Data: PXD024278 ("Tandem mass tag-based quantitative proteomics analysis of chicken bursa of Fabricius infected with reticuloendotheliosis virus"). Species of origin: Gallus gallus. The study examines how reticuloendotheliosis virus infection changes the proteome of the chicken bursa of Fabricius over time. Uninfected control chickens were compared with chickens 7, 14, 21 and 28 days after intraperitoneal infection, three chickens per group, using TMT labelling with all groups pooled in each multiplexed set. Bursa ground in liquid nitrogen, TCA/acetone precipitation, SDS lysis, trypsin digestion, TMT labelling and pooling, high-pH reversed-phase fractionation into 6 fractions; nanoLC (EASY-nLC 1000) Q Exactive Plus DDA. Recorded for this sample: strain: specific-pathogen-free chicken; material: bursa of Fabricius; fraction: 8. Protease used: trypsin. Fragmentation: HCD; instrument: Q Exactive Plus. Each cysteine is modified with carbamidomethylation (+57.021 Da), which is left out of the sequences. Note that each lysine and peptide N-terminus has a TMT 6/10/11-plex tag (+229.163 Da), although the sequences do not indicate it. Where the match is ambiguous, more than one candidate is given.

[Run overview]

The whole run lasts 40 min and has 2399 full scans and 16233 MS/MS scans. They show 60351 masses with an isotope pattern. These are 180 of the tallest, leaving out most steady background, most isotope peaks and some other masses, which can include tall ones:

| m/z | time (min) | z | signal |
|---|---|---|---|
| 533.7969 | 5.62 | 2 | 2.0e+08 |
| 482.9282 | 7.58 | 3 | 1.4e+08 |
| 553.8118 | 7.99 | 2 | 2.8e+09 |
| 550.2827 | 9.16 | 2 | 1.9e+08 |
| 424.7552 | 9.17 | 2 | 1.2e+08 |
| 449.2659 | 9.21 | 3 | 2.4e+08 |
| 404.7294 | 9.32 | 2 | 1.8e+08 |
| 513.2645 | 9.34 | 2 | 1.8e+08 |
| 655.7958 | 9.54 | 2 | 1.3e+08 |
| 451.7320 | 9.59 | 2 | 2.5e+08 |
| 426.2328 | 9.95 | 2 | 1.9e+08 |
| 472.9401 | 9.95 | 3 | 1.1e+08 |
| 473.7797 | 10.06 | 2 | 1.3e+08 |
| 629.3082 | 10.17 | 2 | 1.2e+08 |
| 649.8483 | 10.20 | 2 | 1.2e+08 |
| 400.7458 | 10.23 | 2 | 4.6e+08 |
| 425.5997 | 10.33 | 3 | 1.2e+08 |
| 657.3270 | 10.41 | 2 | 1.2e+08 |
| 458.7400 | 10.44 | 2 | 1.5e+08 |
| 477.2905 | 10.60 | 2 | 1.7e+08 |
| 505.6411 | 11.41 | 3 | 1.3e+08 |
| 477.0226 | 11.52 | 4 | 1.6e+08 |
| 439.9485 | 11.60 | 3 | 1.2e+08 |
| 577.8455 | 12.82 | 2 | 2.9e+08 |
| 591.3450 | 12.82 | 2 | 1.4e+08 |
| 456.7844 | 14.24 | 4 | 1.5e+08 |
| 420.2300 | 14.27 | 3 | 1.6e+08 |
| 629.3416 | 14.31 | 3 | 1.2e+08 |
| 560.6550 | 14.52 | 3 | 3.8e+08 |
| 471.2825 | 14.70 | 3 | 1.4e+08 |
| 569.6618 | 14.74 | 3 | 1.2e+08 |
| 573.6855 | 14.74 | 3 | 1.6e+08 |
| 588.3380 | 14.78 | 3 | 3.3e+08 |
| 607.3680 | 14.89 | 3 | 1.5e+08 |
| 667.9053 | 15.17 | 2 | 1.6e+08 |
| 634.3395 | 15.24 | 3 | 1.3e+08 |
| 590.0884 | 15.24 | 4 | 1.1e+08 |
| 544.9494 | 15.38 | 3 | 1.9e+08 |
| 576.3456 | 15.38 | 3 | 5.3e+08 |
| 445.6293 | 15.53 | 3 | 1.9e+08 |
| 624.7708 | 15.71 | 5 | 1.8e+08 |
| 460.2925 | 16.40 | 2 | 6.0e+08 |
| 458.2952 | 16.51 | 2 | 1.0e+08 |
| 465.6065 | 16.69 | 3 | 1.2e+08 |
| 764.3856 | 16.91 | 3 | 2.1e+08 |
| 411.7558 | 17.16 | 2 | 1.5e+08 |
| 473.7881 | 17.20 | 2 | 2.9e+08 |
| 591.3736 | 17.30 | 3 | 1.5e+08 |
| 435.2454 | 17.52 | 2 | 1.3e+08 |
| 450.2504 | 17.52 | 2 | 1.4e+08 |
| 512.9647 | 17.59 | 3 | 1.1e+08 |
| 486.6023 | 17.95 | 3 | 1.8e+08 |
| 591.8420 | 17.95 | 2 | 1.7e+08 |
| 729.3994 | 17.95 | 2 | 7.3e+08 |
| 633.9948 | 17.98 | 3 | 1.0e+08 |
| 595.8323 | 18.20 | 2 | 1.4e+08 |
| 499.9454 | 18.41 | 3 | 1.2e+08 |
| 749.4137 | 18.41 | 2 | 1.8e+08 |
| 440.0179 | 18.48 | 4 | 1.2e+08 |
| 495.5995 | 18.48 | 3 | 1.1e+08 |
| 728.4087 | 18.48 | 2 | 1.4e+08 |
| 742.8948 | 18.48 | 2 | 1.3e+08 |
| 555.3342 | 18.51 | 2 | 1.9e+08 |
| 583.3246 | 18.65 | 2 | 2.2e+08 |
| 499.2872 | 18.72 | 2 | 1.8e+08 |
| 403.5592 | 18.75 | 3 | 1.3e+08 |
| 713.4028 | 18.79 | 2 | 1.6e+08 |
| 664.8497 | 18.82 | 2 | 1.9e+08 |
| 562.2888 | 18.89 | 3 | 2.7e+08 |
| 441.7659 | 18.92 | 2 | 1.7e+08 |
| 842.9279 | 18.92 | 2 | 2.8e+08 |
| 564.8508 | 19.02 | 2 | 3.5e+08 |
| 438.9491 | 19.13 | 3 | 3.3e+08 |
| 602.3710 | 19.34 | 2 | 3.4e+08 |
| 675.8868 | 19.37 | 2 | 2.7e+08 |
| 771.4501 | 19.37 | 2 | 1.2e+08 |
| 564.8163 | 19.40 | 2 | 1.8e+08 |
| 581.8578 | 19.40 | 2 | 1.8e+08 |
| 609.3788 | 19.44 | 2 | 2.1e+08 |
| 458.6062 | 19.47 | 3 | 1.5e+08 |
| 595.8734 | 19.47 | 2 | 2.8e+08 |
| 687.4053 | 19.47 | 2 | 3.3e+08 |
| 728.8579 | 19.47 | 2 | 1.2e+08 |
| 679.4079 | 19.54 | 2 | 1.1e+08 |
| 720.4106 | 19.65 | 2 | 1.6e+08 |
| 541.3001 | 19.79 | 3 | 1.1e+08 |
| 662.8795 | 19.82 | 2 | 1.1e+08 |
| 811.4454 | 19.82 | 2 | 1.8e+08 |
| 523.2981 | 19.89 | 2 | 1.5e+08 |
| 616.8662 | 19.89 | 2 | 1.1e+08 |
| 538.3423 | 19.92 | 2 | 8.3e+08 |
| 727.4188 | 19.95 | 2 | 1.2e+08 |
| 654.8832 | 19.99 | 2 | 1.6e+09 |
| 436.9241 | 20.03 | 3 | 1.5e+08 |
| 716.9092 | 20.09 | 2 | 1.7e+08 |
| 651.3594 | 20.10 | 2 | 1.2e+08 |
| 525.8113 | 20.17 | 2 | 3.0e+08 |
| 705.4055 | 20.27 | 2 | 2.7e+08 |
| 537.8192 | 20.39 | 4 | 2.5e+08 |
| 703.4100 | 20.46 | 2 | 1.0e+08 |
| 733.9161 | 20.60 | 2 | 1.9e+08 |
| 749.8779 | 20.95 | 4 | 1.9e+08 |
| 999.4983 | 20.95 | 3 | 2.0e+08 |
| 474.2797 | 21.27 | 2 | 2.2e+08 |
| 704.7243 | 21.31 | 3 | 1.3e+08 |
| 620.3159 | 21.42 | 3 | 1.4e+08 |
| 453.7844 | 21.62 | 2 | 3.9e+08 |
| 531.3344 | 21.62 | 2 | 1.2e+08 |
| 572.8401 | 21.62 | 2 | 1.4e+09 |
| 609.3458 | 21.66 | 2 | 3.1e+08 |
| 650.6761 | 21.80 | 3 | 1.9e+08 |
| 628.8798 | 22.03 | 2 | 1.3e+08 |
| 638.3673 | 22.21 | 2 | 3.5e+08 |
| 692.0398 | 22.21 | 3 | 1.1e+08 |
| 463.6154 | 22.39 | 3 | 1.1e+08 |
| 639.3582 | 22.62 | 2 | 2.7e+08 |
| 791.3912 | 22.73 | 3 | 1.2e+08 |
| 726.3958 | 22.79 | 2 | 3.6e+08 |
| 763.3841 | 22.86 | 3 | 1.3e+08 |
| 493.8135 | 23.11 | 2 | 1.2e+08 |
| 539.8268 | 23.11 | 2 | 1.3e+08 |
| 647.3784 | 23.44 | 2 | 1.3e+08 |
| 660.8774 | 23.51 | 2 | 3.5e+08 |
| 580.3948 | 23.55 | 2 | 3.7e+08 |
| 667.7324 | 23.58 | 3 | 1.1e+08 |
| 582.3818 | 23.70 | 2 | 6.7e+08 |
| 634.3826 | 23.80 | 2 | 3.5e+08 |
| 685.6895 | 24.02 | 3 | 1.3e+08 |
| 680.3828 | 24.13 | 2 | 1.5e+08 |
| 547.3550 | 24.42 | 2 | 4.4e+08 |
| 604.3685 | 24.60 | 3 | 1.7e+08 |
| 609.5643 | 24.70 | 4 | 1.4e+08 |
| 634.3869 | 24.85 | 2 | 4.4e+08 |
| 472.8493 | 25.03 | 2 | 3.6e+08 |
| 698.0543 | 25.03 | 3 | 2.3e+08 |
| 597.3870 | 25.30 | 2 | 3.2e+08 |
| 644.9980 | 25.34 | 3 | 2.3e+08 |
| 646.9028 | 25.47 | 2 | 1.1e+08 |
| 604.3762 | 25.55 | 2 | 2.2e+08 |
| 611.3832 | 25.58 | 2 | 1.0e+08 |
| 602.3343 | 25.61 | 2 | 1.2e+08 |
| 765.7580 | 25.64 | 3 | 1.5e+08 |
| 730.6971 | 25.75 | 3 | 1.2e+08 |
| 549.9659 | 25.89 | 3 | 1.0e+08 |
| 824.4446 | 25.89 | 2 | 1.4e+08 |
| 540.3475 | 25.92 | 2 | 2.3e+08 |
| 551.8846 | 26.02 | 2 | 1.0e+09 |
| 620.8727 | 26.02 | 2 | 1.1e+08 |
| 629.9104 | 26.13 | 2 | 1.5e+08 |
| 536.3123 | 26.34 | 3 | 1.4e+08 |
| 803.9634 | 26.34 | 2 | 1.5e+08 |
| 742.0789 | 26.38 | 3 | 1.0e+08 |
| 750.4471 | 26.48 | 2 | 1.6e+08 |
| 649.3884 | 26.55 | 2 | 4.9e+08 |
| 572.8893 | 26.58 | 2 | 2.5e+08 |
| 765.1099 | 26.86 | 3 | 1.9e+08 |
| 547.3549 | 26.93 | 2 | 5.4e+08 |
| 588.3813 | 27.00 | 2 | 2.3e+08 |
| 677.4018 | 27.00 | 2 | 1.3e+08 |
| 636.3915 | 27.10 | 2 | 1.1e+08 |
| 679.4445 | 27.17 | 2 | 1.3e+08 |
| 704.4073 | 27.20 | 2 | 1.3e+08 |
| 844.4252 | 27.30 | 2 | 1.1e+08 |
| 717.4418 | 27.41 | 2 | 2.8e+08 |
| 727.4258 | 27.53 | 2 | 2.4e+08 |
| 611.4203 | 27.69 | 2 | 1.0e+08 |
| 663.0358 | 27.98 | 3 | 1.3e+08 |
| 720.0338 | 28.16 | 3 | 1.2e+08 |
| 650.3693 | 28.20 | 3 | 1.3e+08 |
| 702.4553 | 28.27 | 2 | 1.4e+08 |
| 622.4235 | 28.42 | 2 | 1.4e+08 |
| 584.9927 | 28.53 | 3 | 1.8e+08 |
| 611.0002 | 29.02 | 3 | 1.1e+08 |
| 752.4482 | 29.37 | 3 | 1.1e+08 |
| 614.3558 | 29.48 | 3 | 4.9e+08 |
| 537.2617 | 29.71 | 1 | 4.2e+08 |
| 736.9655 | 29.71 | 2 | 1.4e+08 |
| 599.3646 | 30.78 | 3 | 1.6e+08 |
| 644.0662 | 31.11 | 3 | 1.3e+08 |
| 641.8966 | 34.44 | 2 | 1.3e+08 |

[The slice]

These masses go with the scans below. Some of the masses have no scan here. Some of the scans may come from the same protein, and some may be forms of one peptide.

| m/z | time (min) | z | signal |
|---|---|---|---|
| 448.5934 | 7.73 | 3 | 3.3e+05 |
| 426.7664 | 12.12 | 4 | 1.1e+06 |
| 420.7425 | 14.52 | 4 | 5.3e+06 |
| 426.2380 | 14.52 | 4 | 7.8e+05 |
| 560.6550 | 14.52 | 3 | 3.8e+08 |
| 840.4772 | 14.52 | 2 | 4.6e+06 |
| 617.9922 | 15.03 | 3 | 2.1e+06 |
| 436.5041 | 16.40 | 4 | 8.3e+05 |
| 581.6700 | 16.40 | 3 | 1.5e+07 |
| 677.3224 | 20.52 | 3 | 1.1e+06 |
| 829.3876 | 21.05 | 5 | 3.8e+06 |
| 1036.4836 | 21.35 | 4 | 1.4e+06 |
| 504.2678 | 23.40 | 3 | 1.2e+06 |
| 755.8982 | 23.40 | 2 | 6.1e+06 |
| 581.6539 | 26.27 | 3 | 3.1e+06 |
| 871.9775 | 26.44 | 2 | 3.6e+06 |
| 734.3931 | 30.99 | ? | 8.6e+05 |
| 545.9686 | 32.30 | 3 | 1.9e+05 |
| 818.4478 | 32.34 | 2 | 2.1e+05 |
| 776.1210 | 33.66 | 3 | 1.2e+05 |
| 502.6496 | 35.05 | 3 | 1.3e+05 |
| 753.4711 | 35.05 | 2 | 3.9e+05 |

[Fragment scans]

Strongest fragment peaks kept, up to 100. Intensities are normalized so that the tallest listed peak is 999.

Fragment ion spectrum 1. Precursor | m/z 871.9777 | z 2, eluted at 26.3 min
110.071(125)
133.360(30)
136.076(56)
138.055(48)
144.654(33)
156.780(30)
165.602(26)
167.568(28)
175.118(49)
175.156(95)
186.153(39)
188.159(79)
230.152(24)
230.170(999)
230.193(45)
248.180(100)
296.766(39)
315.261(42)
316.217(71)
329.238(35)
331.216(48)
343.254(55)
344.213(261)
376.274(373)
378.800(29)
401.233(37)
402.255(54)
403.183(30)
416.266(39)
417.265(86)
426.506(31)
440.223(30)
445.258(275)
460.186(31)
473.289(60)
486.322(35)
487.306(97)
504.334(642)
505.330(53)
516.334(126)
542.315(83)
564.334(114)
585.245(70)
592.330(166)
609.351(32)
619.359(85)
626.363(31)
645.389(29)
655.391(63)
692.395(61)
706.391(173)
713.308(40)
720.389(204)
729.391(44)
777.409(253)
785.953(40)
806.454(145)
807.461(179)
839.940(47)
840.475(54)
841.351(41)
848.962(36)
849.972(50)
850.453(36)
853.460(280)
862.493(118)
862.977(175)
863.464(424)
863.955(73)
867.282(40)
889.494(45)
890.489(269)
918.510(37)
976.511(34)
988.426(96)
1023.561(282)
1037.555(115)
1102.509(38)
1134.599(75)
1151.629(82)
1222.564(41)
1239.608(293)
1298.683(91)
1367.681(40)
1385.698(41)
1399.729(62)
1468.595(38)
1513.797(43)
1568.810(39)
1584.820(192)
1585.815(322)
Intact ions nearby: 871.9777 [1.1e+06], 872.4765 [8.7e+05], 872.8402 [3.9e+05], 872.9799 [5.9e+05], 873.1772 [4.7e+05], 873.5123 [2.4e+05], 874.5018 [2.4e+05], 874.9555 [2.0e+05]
Best hit: NTFQGIFSDQK
Certainty: confident, 99%
Also possible: none close
Fragment matches:
| m/z | ion |
|---|---|
| 230.170 | whole tag |
| 504.334 | y2 |
| 863.464 | prec-NH3++ |
| 376.274 | y1 |
| 1239.608 | b9 |
| 1023.561 | y7 |
| 853.460 | y5 |
| 445.258 | b2 |
| 890.489 | b6 |
| 344.213 | b1 |
| 777.409 | b5 |
| 720.389 | b4 |
| 862.977 | prec-H2O++ |
| 706.391 | y4 |
| 592.330 | b3 |
| 862.493 | a6 |
| 1037.555 | b7 |
| 564.334 | a3 |
| 487.306 | y2-NH3 |
| 1298.683 | y9 |
| 417.265 | a2 |
| 619.359 | y3 |
| 1151.629 | y8 |
| 1134.599 | y8-NH3 |
| 316.217 | a1 |
| 1399.729 | y10 |
| 692.395 | a4 |
| 1367.681 | b10 |
| 486.322 | y2-H2O |

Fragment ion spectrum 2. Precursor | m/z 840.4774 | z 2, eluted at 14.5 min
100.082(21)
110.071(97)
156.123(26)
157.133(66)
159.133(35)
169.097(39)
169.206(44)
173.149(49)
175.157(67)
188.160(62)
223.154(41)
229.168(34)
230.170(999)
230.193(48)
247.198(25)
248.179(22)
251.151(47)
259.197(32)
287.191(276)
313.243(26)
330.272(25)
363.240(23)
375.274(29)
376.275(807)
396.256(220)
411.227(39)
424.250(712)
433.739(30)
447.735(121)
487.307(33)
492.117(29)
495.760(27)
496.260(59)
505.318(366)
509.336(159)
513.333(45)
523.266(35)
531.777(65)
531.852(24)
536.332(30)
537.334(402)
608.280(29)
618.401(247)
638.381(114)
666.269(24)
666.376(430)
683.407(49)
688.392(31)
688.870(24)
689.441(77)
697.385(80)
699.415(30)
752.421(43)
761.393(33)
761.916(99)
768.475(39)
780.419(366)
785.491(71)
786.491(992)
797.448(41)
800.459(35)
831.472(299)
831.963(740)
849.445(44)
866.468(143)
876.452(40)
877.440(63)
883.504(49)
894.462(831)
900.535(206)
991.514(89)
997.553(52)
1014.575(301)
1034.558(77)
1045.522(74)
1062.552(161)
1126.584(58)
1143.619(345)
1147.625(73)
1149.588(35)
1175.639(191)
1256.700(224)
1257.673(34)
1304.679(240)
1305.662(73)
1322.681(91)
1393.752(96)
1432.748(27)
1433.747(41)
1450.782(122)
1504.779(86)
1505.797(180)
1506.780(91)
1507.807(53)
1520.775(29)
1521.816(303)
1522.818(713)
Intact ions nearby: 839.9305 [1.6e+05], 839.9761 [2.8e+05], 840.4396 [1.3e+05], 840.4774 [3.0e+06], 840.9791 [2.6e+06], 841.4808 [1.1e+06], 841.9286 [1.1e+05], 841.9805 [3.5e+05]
Best hit: GHLENNPALEK
Certainty: confident, 99%
Also possible: none close
Fragment matches:
| m/z | ion |
|---|---|
| 230.170 | whole tag |
| 786.491 | y5 |
| 894.462 | b6 |
| 376.275 | y1 |
| 831.963 | prec-NH3++ |
| 424.250 | b2 |
| 666.376 | b4 |
| 537.334 | b3 |
| 505.318 | y2 |
| 780.419 | b5 |
| 1143.619 | y8 |
| 1014.575 | y7 |
| 831.472 | prec-H2O++ |
| 287.191 | b1 |
| 618.401 | y3 |
| 1304.679 | b10 |
| 1256.700 | y9 |
| 396.256 | a2 |
| 900.535 | y6 |
| 1175.639 | b9 |
| 1062.552 | b8 |
| 509.336 | a3 |
| 866.468 | a6 |
| 447.735 | b6++ |
| 638.381 | a4 |
| 110.071 | immonium H |
| 1393.752 | y10 |
| 991.514 | b7 |
| 697.385 | y10++ |
| 1034.558 | a8 |
| 689.441 | y4 |
| 1045.522 | b8-NH3 |
| 531.777 | b8++ |
| 877.440 | b6-NH3 |
| 496.260 | b7++ |
| 1126.584 | y8-NH3 |
| 997.553 | y7-NH3 |
| 883.504 | y6-NH3 |
| 251.151 | internal HL |
| 752.421 | a5 |
| 223.154 | internal HL-CO |
| 876.452 | b6-H2O |
| 768.475 | y5-H2O |
| 169.097 | internal PA |
| 523.266 | b8-NH3++ |
| 487.307 | y2-H2O |
| 259.197 | a1 |
| 688.870 | y10-NH3++ |

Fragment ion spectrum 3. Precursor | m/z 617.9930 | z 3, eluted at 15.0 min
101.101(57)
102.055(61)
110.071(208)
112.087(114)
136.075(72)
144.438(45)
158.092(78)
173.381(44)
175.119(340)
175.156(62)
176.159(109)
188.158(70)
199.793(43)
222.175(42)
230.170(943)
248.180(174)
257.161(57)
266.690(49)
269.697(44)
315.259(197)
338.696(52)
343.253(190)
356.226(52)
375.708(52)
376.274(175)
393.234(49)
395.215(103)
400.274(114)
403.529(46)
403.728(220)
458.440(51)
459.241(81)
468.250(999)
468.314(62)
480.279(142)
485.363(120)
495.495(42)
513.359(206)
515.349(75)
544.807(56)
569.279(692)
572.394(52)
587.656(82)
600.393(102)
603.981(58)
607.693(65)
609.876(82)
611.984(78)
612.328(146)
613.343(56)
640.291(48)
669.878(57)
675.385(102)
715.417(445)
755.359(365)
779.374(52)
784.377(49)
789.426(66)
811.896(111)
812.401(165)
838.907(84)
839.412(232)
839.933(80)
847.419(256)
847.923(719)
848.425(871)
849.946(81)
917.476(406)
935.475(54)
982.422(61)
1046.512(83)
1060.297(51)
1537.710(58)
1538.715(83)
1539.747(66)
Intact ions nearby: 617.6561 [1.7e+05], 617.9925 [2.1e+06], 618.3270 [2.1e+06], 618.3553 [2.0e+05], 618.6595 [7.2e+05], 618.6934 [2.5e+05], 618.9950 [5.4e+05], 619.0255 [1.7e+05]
Best hit: LGLSDSDENCKR
Certainty: confident, 99%
Also possible: none close
Fragment matches:
| m/z | ion |
|---|---|
| 468.250 | y5++ |
| 230.170 | whole tag |
| 569.279 | y7++ |
| 715.417 | b5 |
| 917.476 | b7 |
| 755.359 | y11++ |
| 175.119 | y1 |
| 403.728 | y4++ |
| 513.359 | b3 |
| 315.259 | a1 |
| 343.253 | b1 |
| 485.363 | a3 |
| 112.087 | immonium R-NH3 |
| 400.274 | b2 |
| 395.215 | y4-NH3++ |
| 600.393 | b4 |
| 675.385 | y3-NH3 |
| 1046.512 | b8 |
| 459.241 | y5-H2O++ |
| 158.092 | y1-NH3 |
| 611.984 | prec-H2O+++ |
| 515.349 | y2-NH3 |
| 789.426 | y4-NH3 |
| 102.055 | immonium E |
| 572.394 | a4 |
| 266.690 | y2++ |

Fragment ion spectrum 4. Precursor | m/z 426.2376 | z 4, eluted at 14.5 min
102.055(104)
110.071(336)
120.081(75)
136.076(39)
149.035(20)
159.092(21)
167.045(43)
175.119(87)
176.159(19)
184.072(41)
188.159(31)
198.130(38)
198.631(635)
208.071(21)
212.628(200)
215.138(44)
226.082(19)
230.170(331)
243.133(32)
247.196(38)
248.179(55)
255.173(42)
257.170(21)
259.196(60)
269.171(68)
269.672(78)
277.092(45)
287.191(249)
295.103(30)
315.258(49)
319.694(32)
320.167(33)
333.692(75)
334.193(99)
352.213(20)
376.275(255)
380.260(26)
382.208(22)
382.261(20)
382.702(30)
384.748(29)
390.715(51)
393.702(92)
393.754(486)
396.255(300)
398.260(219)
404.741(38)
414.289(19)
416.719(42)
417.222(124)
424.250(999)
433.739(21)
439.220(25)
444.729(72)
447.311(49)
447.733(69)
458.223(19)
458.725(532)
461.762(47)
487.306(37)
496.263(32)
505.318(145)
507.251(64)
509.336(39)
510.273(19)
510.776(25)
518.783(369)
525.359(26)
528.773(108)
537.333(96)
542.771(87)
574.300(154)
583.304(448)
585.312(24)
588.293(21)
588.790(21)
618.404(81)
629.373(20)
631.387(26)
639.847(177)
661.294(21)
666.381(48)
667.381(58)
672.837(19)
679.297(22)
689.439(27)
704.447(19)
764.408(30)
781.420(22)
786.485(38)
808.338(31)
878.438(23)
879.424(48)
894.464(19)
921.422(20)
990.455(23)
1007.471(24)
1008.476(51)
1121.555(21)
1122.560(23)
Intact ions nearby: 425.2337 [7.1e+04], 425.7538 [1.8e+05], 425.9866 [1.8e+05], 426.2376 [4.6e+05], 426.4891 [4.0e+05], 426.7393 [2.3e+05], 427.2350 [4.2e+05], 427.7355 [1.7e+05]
Best hit: no reliable match

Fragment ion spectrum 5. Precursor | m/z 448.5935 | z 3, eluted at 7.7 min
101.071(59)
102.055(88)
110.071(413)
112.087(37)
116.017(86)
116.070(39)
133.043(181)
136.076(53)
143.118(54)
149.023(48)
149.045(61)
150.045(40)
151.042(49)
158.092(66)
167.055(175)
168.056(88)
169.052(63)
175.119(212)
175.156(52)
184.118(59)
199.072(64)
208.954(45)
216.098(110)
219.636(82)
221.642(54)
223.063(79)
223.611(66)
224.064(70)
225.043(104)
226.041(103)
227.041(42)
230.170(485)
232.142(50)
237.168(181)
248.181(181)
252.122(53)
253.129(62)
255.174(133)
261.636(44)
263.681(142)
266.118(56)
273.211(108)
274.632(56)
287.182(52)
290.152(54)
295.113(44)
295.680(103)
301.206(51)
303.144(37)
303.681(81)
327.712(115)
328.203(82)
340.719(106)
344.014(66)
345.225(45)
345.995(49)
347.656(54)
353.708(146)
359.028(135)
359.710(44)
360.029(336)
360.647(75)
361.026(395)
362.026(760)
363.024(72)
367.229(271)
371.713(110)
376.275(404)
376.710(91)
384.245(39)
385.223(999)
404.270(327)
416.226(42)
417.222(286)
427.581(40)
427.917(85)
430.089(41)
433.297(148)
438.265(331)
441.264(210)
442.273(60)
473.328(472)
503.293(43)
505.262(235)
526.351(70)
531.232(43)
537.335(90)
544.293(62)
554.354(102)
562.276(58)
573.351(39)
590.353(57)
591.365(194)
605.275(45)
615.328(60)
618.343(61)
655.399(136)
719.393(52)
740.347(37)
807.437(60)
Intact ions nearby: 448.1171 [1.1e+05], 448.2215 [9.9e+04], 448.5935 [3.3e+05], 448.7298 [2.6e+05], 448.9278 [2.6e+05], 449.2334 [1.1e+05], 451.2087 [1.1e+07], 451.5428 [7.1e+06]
Best hit: unknown

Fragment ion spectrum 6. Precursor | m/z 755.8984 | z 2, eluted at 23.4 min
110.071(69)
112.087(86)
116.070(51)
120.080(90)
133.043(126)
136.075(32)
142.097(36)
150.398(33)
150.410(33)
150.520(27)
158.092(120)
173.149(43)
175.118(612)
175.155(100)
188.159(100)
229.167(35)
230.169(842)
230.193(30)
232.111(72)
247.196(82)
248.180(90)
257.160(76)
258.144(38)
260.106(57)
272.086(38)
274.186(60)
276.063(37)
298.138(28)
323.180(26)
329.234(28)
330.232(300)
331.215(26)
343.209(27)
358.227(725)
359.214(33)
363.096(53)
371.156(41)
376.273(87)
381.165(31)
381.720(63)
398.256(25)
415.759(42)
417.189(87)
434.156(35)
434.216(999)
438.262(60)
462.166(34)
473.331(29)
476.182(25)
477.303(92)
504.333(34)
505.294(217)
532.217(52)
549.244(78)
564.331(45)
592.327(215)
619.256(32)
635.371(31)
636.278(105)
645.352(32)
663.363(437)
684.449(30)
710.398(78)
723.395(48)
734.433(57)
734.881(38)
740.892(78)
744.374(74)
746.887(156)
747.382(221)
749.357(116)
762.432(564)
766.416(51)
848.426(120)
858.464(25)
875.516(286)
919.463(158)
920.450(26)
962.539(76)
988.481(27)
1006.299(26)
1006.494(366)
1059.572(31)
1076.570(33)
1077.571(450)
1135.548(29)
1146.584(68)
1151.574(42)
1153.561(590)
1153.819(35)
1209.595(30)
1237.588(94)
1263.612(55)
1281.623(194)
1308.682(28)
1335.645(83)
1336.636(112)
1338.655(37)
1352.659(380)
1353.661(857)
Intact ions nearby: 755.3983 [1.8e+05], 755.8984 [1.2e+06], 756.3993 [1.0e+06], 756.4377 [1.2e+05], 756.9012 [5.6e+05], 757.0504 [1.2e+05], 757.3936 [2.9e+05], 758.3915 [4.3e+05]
Best hit: QFSAVLSDCVR
Certainty: confident, 99%
Also possible: none close
Fragment matches:
| m/z | ion |
|---|---|
| 434.216 | y3 |
| 230.169 | whole tag |
| 358.227 | b1 |
| 175.118 | y1 |
| 1153.561 | y10 |
| 762.432 | b5 |
| 1077.571 | b8 |
| 663.363 | b4 |
| 1006.494 | y9 |
| 330.232 | a1 |
| 875.516 | b6 |
| 747.382 | prec-NH3++ |
| 505.294 | b2 |
| 592.327 | b3 |
| 919.463 | y8 |
| 746.887 | prec-H2O++ |
| 133.043 | immonium C(cam) |
| 158.092 | y1-NH3 |
| 848.426 | y7 |
| 749.357 | y6 |
| 636.278 | y5 |
| 477.303 | a2 |
| 120.080 | immonium F |
| 417.189 | y3-NH3 |
| 112.087 | immonium R-NH3 |
| 549.244 | y4 |
| 257.160 | y2-NH3 |
| 962.539 | b7 |
| 232.111 | internal CV-CO |
| 274.186 | y2 |
| 734.433 | a5 |
| 260.106 | internal CV |
| 363.096 | internal SDC |
| 532.217 | y4-NH3 |
| 564.331 | a3 |
| 258.144 | internal SAV |
| 276.063 | internal DC |
| 462.166 | internal SDCV |
| 645.352 | b4-H2O |
| 1059.572 | b8-H2O |
| 635.371 | a4 |
| 1135.548 | y10-H2O |
| 988.481 | y9-H2O |
| 476.182 | internal LSDC |

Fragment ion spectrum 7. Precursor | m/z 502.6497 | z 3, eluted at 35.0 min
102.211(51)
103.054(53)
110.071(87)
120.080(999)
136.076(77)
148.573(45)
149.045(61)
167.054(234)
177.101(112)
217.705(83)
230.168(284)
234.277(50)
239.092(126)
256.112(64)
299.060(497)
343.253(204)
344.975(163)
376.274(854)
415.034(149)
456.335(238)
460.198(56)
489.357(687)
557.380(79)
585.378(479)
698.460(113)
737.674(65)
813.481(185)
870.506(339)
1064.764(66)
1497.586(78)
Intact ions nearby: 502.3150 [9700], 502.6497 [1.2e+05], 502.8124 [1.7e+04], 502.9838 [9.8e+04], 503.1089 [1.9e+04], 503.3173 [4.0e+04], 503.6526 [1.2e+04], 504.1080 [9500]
Best hit: LLELDGFLK
Certainty: confident, 99%
Also possible: none close
Fragment matches:
| m/z | ion |
|---|---|
| 120.080 | immonium F |
| 376.274 | y1 |
| 489.357 | y2 |
| 585.378 | b3 |
| 870.506 | b6 |
| 230.168 | whole tag |
| 456.335 | b2 |
| 343.253 | b1 |
| 813.481 | b5 |
| 698.460 | b4 |
| 557.380 | a3 |

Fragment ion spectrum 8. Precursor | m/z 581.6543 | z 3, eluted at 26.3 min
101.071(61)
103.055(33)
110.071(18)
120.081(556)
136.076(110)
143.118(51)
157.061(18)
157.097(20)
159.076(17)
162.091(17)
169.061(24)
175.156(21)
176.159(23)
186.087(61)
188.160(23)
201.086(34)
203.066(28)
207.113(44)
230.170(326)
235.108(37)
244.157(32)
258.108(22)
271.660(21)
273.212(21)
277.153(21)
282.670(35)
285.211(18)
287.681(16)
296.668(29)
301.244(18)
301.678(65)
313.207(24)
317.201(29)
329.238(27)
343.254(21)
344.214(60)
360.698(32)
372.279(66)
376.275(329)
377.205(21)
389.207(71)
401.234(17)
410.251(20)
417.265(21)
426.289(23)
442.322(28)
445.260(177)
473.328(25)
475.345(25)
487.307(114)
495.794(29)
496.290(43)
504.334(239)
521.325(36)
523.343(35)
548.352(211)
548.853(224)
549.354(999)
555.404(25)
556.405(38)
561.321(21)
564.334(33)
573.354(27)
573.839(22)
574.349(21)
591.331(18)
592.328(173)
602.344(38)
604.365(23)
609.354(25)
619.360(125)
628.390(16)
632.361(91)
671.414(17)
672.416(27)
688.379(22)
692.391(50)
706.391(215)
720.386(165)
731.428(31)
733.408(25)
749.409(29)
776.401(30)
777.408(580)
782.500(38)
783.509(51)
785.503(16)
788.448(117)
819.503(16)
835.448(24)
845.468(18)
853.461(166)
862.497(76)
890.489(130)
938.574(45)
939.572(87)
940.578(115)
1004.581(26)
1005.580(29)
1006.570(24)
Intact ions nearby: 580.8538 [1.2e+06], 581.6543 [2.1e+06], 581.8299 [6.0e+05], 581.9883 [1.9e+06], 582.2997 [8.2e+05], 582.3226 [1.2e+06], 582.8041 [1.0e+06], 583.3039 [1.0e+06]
Same neutral mass as scan 1, in a different charge state and at about the same time. Shared peaks include scan 1's b4, b5, b6, y1, y2, y3, y4 and y5.
Best hit: NTFQGIFSDQK
Certainty: confident, 99%
Also possible: none close
Fragment matches:
| m/z | ion |
|---|---|
| 777.408 | b5 |
| 120.081 | immonium F |
| 376.275 | y1 |
| 230.170 | whole tag |
| 504.334 | y2 |
| 706.391 | y4 |
| 445.260 | b2 |
| 592.328 | b3 |
| 853.461 | y5 |
| 720.386 | b4 |
| 890.489 | b6 |
| 619.360 | y3 |
| 487.307 | y2-NH3 |
| 862.497 | a6 |
| 186.087 | internal QG |
| 101.071 | immonium Q |
| 344.214 | b1 |
| 692.391 | a4 |
| 207.113 | internal FS-CO |
| 235.108 | internal FS |
| 564.334 | a3 |
| 244.157 | y2-NH3++ |
| 749.409 | a5 |
| 203.066 | internal SD |
| 835.448 | y5-H2O |
| 688.379 | y4-H2O |
| 417.265 | a2 |

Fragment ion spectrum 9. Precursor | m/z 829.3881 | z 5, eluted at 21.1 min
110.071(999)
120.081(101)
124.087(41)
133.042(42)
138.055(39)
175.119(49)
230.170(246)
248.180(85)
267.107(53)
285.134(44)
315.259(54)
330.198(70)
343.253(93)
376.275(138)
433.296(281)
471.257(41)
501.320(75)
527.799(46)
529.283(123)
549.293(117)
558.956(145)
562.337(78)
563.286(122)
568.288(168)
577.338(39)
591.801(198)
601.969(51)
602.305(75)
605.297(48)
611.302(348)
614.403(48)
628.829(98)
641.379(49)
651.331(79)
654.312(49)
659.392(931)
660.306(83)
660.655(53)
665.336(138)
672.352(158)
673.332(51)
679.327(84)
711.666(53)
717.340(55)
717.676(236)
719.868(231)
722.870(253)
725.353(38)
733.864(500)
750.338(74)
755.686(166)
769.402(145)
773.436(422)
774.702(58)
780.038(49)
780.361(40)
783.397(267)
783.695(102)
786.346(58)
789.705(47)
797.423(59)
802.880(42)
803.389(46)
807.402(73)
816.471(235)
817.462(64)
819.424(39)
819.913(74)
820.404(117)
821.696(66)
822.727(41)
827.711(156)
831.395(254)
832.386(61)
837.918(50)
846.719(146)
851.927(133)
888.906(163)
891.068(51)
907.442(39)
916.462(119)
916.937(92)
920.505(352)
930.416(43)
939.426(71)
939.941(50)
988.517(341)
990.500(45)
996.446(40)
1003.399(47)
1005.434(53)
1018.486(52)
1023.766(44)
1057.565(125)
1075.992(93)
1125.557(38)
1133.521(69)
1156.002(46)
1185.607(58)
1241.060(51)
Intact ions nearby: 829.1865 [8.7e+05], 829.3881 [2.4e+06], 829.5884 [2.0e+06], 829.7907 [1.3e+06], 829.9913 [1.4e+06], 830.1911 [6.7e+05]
Best hit: ITGLSDGDHGFHVHEFGDNTN[Deamidated]GCTSAGAHFNPEGK at M+1
Certainty: leaning, 80%
Also possible: ITGLSDGDHGFHVHEFGDN[Deamidated]TNGCTSAGAHFNPEGK at M+1 [doubtful, 10%]
Fragment matches (top candidate):
| m/z | ion |
|---|---|
| 110.071 | immonium H |
| 659.392 | y4 |
| 733.864 | b12++ |
| 773.436 | y5 |
| 920.505 | y6 |
| 611.302 | b15+++ |
| 988.517 | b8 |
| 433.296 | y2 |
| 783.397 | b13++ |
| 831.395 | y14++ |
| 722.870 | y12++ |
| 230.170 | whole tag |
| 717.676 | b18+++ |
| 816.471 | b6 |
| 591.801 | b10++ |
| 568.288 | b14+++ |
| 755.686 | b19+++ |
| 888.906 | y15++ |
| 672.352 | y11++ |
| 827.711 | b21+++ |
| 846.719 | b22+++ |
| 665.336 | b11++ |
| 376.275 | y1 |
| 851.927 | b14++ |
| 1057.565 | y7 |
| 529.283 | y7++ |
| 563.286 | b9++ |
| 916.462 | b15++ |
| 120.081 | immonium F |
| 628.829 | y10++ |
| 1075.992 | b18++ |
| 343.253 | b1 |
| 679.327 | b17+++ |
| 562.337 | y3 |
| 501.320 | b3 |
| 939.426 | y16++ |
| 330.198 | y4++ |
| 1185.607 | y9 |
| 315.259 | a1 |
| 1005.434 | b27+++ |
| 267.107 | internal HE |
| 1018.486 | b17++ |
| 1241.060 | b21++ |
| 641.379 | y4-H2O |
| 614.403 | b4 |
| 1156.002 | y20++ |
| 803.389 | y13++ iso1 |
| 285.134 | internal FH |
| 930.416 | y16-H2O++ |
| 133.042 | immonium C(cam) |
| 802.880 | y13++ |
| 996.446 | y17++ |
| 907.442 | b15-H2O++ |
| 1125.557 | b9 |

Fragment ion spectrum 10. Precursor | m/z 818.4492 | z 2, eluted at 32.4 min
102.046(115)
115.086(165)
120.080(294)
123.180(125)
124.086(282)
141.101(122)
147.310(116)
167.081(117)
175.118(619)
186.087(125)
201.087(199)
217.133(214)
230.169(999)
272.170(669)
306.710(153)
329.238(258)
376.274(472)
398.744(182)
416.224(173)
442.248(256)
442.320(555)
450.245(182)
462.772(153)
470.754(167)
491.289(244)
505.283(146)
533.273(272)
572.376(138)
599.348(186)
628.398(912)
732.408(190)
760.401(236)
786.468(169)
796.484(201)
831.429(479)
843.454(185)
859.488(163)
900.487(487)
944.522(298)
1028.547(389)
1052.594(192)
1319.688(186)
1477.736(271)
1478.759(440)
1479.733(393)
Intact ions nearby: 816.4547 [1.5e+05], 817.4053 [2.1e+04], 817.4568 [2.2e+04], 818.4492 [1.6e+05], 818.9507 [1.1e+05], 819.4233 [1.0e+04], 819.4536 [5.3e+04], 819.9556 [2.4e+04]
Best hit: SSELNAILEQFR
Certainty: fairly confident, 90%
Also possible: none close
Fragment matches:
| m/z | ion |
|---|---|
| 230.169 | whole tag |
| 175.118 | y1 |
| 831.429 | b6 |
| 944.522 | b7 |
| 120.080 | immonium F |
| 533.273 | b3 |
| 760.401 | b5 |
| 732.408 | a5 |
| 1319.688 | y11 |
| 450.245 | y3 |
| 505.283 | a3 |

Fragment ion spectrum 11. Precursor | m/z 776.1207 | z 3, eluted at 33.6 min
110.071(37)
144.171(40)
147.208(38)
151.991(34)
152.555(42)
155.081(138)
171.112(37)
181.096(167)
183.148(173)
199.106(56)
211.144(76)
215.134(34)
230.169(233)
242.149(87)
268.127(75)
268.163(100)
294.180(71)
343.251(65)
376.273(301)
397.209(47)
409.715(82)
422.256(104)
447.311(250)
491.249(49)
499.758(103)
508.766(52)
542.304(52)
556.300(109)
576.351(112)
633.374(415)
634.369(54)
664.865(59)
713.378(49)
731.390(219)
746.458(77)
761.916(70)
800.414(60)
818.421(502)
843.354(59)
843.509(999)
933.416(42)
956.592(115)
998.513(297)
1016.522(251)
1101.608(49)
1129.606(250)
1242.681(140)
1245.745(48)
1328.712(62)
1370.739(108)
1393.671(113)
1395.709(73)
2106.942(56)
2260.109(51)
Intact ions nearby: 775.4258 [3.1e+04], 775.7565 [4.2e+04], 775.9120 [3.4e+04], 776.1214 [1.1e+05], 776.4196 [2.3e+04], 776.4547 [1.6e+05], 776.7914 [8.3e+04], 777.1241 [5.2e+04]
Best hit: IMEQSPTLLQIPLGEAK
Certainty: confident, 99%
Also possible: none close
Fragment matches:
| m/z | ion |
|---|---|
| 843.509 | y6 |
| 818.421 | b5 |
| 633.374 | y4 |
| 376.273 | y1 |
| 998.513 | b7-H2O |
| 1016.522 | b7 |
| 1129.606 | b8 |
| 447.311 | y2 |
| 230.169 | whole tag |
| 731.390 | b4 |
| 183.148 | internal IP-CO |
| 181.096 | internal PT-H2O |
| 1242.681 | b9 |
| 956.592 | y7 |
| 576.351 | y3 |
| 1370.739 | b10 |
| 422.256 | y6++ |
| 268.163 | internal PLG |
| 242.149 | internal LQ |
| 746.458 | y5 |
| 211.144 | internal IP |
| 343.251 | b1 |
| 800.414 | b5-H2O |
| 199.106 | internal PT |
| 713.378 | b4-H2O |
| 1101.608 | a8 |
| 171.112 | internal LG |

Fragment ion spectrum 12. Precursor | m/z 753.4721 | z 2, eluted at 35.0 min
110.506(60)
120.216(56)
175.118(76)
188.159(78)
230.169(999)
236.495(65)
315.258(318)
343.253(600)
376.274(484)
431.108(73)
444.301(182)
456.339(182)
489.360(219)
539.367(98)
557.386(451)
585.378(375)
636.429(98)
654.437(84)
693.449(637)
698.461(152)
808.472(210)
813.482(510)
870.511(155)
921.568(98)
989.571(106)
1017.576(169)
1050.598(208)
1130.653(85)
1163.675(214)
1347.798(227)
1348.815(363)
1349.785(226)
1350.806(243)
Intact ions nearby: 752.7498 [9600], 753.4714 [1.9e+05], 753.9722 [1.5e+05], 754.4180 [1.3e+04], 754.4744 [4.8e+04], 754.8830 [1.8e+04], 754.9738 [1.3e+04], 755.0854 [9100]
The same neutral mass as scan 7, at another charge and at about the same time. Recurring here: scan 7's b1, b2, b3, b4, b5, b6, y1 and y2.
Best hit: LLELDGFLK
Certainty: confident, 99%
Also possible: none close
Fragment matches:
| m/z | ion |
|---|---|
| 230.169 | whole tag |
| 693.449 | y4 |
| 343.253 | b1 |
| 813.482 | b5 |
| 376.274 | y1 |
| 557.386 | a3 |
| 585.378 | b3 |
| 315.258 | a1 |
| 489.360 | y2 |
| 1163.675 | y8 |
| 808.472 | y5 |
| 1050.598 | y7 |
| 456.339 | b2 |
| 1017.576 | b7 |
| 870.511 | b6 |
| 698.461 | b4 |
| 636.429 | y3 |
| 921.568 | y6 |
| 1130.653 | b8 |

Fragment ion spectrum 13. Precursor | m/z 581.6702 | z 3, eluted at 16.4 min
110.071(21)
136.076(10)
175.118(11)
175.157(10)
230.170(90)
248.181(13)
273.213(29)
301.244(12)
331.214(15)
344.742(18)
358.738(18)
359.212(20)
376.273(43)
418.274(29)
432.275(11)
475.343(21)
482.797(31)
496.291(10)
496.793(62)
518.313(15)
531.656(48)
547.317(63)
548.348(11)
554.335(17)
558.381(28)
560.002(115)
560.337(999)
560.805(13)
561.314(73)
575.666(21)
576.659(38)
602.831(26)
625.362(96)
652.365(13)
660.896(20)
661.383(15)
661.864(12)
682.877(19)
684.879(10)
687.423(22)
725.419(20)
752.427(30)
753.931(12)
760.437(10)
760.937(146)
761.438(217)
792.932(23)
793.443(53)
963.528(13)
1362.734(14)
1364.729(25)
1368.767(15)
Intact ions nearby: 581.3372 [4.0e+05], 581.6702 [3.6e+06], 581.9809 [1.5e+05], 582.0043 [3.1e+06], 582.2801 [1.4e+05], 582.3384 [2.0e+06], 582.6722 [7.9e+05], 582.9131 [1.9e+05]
Best hit: EKFEEM[Oxidation]VK
Certainty: fairly confident, 90%
Also possible: none close
Fragment matches:
| m/z | ion |
|---|---|
| 560.337 | prec-CH4SO+++ |
| 230.170 | whole tag |
| 561.314 | b5++ |
| 496.793 | b4++ |
| 376.273 | y1 |
| 558.381 | y3-CH4SO |
| 687.423 | y4-CH4SO |
| 475.343 | y2 |
| 575.666 | prec-H2O+++ |
| 359.212 | b1 |
| 358.738 | b2++ |
| 331.214 | a1 |
| 963.528 | y6-CH4SO |
| 432.275 | b3++ |

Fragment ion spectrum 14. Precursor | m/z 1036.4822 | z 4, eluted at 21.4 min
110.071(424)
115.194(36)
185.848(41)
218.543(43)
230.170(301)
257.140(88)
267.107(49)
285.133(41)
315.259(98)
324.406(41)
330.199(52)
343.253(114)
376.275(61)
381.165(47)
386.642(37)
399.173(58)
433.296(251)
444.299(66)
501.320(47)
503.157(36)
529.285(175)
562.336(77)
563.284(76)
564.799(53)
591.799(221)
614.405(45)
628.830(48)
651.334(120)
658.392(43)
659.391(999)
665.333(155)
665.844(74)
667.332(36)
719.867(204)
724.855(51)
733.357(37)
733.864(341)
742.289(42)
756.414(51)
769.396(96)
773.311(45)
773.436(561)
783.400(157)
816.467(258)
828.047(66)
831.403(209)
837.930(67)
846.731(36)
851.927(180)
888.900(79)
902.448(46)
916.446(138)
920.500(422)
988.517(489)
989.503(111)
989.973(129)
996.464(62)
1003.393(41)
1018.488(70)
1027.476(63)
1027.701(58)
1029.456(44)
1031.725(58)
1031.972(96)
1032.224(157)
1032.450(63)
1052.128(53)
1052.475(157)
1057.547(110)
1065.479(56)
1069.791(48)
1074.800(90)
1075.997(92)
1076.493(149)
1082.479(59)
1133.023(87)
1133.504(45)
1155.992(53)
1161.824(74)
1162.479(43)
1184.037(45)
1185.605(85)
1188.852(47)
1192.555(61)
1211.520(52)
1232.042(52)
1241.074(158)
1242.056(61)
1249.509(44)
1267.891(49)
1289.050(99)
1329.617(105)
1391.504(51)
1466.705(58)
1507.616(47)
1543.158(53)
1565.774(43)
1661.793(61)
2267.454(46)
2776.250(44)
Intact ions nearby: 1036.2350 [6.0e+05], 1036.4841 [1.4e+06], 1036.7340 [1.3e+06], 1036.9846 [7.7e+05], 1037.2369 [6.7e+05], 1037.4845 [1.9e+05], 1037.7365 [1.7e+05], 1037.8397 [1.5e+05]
Best hit: ITGLSDGDHGFHVHEFGDNTN[Deamidated]GCTSAGAHFNPEGK at M+1
Certainty: fairly confident, 85%
Also possible: none close
Fragment matches:
| m/z | ion |
|---|---|
| 659.391 | y4 |
| 773.436 | y5 |
| 988.517 | b8 |
| 110.071 | immonium H |
| 920.500 | y6 |
| 733.864 | b12++ |
| 230.170 | whole tag |
| 816.467 | b6 |
| 433.296 | y2 |
| 591.799 | b10++ |
| 831.403 | y14++ |
| 851.927 | b14++ |
| 529.285 | y7++ |
| 1241.074 | b21++ |
| 783.400 | b13++ |
| 1032.224 | prec-NH3++++ iso1 |
| 665.333 | b11++ |
| 1076.493 | b18++ iso1 |
| 916.446 | b15++ |
| 989.973 | b16++ |
| 343.253 | b1 |
| 1057.547 | y7 |
| 1329.617 | y23-H2O++ |
| 1289.050 | y22++ |
| 315.259 | a1 |
| 1031.972 | prec-NH3++++ |
| 1075.997 | b18++ |
| 1074.800 | b29+++ |
| 257.140 | internal FH-CO |
| 1133.023 | b19++ |
| 1185.605 | y9 |
| 888.900 | y15++ |
| 562.336 | y3 |
| 563.284 | b9++ |
| 1161.824 | b31+++ |
| 1018.488 | b17++ |
| 444.299 | b2 |
| 996.464 | y17++ |
| 376.275 | y1 |
| 1661.793 | y14 |
| 1082.479 | y19++ |
| 399.173 | internal HFN |
| 1466.705 | b12 |
| 1031.725 | prec-H2O++++ |
| 1052.128 | y27+++ |
| 564.799 | y8++ |
| 1543.158 | b28++ |
| 330.199 | y4++ |
| 1232.042 | b21-H2O++ |
| 1211.520 | y21-H2O++ |
| 756.414 | y5-NH3 |
| 724.855 | b12-H2O++ |
| 267.107 | internal HE |
| 628.830 | y10++ |
| 501.320 | b3 |
| 614.405 | b4 |
| 1565.774 | b13 |
| 285.133 | internal FH |
| 846.731 | b22+++ |

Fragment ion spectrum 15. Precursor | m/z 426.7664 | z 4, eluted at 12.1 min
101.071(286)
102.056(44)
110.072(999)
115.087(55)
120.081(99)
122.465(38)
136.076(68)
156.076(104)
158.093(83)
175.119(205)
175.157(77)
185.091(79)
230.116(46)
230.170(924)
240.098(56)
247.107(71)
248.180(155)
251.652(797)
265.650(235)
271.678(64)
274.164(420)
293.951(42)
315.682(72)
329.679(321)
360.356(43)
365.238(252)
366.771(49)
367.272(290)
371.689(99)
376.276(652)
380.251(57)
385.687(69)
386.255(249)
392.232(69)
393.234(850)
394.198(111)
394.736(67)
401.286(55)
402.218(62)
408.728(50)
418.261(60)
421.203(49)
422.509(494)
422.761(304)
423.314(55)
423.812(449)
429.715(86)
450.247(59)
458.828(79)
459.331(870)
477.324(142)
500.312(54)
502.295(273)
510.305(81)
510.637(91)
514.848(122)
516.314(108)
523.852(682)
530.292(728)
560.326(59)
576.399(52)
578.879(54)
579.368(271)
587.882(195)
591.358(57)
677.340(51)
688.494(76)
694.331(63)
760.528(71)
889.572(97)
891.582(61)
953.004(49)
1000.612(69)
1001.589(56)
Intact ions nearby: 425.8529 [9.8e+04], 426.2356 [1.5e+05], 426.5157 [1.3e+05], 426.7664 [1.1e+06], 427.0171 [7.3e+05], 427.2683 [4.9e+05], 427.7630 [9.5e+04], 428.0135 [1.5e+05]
Best hit: YHQEALKK
Certainty: confident, 99%
Also possible: none close
Fragment matches:
| m/z | ion |
|---|---|
| 110.072 | immonium H |
| 230.170 | whole tag |
| 459.331 | y4++ |
| 393.234 | b1 |
| 530.292 | b2 |
| 523.852 | y5++ |
| 376.276 | y1 |
| 422.509 | prec-NH3++++ |
| 423.812 | y3++ |
| 329.679 | b3++ |
| 422.761 | prec-NH3++++ iso1 |
| 367.272 | y2++ |
| 101.071 | immonium Q |
| 502.295 | a2 |
| 579.368 | y6-NH3++ |
| 365.238 | a1 |
| 265.650 | b2++ |
| 587.882 | y6++ |
| 514.848 | y5-H2O++ |
| 394.198 | b4++ |
| 429.715 | b5++ |
| 385.687 | b4-NH3++ |
| 136.076 | immonium Y |
| 578.879 | y6-H2O++ |
| 421.203 | b5-NH3++ |
| 102.056 | immonium E |

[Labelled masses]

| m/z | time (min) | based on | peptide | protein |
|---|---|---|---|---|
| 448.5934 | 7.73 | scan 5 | unassigned | - |
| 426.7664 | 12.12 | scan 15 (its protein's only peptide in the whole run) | YHQEALKK | CASP2 (rests on one peptide) |
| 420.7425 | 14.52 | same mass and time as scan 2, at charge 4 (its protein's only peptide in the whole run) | GHLENNPALEK | RPLP0 (rests on one peptide) |
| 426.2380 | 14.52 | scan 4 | unassigned | - |
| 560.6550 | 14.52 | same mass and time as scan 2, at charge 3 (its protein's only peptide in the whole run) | GHLENNPALEK | RPLP0 (rests on one peptide) |
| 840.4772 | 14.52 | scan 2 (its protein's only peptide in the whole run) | GHLENNPALEK | RPLP0 (rests on one peptide) |
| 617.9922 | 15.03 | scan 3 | LGLSDSDENCKR | USP24 |
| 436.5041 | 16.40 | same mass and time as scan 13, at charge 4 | EKFEEM[Oxidation]VK | CCT5 |
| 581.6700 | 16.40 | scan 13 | EKFEEM[Oxidation]VK | CCT5 |
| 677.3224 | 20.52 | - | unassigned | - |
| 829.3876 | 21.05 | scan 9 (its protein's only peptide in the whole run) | ITGLSDGDHGFHVHEFGDNTN[Deamidated]GCTSAGAHFNPEGK at M+1 (uncertain) | SOD1 (rests on one peptide) |
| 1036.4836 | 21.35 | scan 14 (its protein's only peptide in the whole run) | ITGLSDGDHGFHVHEFGDNTN[Deamidated]GCTSAGAHFNPEGK at M+1 | SOD1 (rests on one peptide) |
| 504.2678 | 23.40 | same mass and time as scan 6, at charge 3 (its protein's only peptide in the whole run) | QFSAVLSDCVR | FAM129A (rests on one peptide) |
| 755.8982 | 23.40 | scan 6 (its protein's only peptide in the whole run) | QFSAVLSDCVR | FAM129A (rests on one peptide) |
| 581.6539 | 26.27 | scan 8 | NTFQGIFSDQK | USP24 |
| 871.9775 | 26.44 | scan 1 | NTFQGIFSDQK | USP24 |
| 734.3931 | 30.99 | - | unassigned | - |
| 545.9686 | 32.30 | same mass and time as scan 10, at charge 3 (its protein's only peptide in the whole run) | SSELNAILEQFR | MGAT4A (rests on one peptide) |
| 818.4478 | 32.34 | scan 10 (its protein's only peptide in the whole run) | SSELNAILEQFR | MGAT4A (rests on one peptide) |
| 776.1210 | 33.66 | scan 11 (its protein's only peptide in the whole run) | IMEQSPTLLQIPLGEAK | RAB11FIP5 (rests on one peptide) |
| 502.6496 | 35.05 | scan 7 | LLELDGFLK | PSME3 |
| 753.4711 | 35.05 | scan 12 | LLELDGFLK | PSME3 |

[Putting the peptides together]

- Scans 1, 3 and 8: 2 peptides of Ubiquitin carboxyl-terminal hydrolase 24 (USP24, A0A8V0ZQ83). These scans cover residues 157-168 and 1792-1802 of its 2612 residues.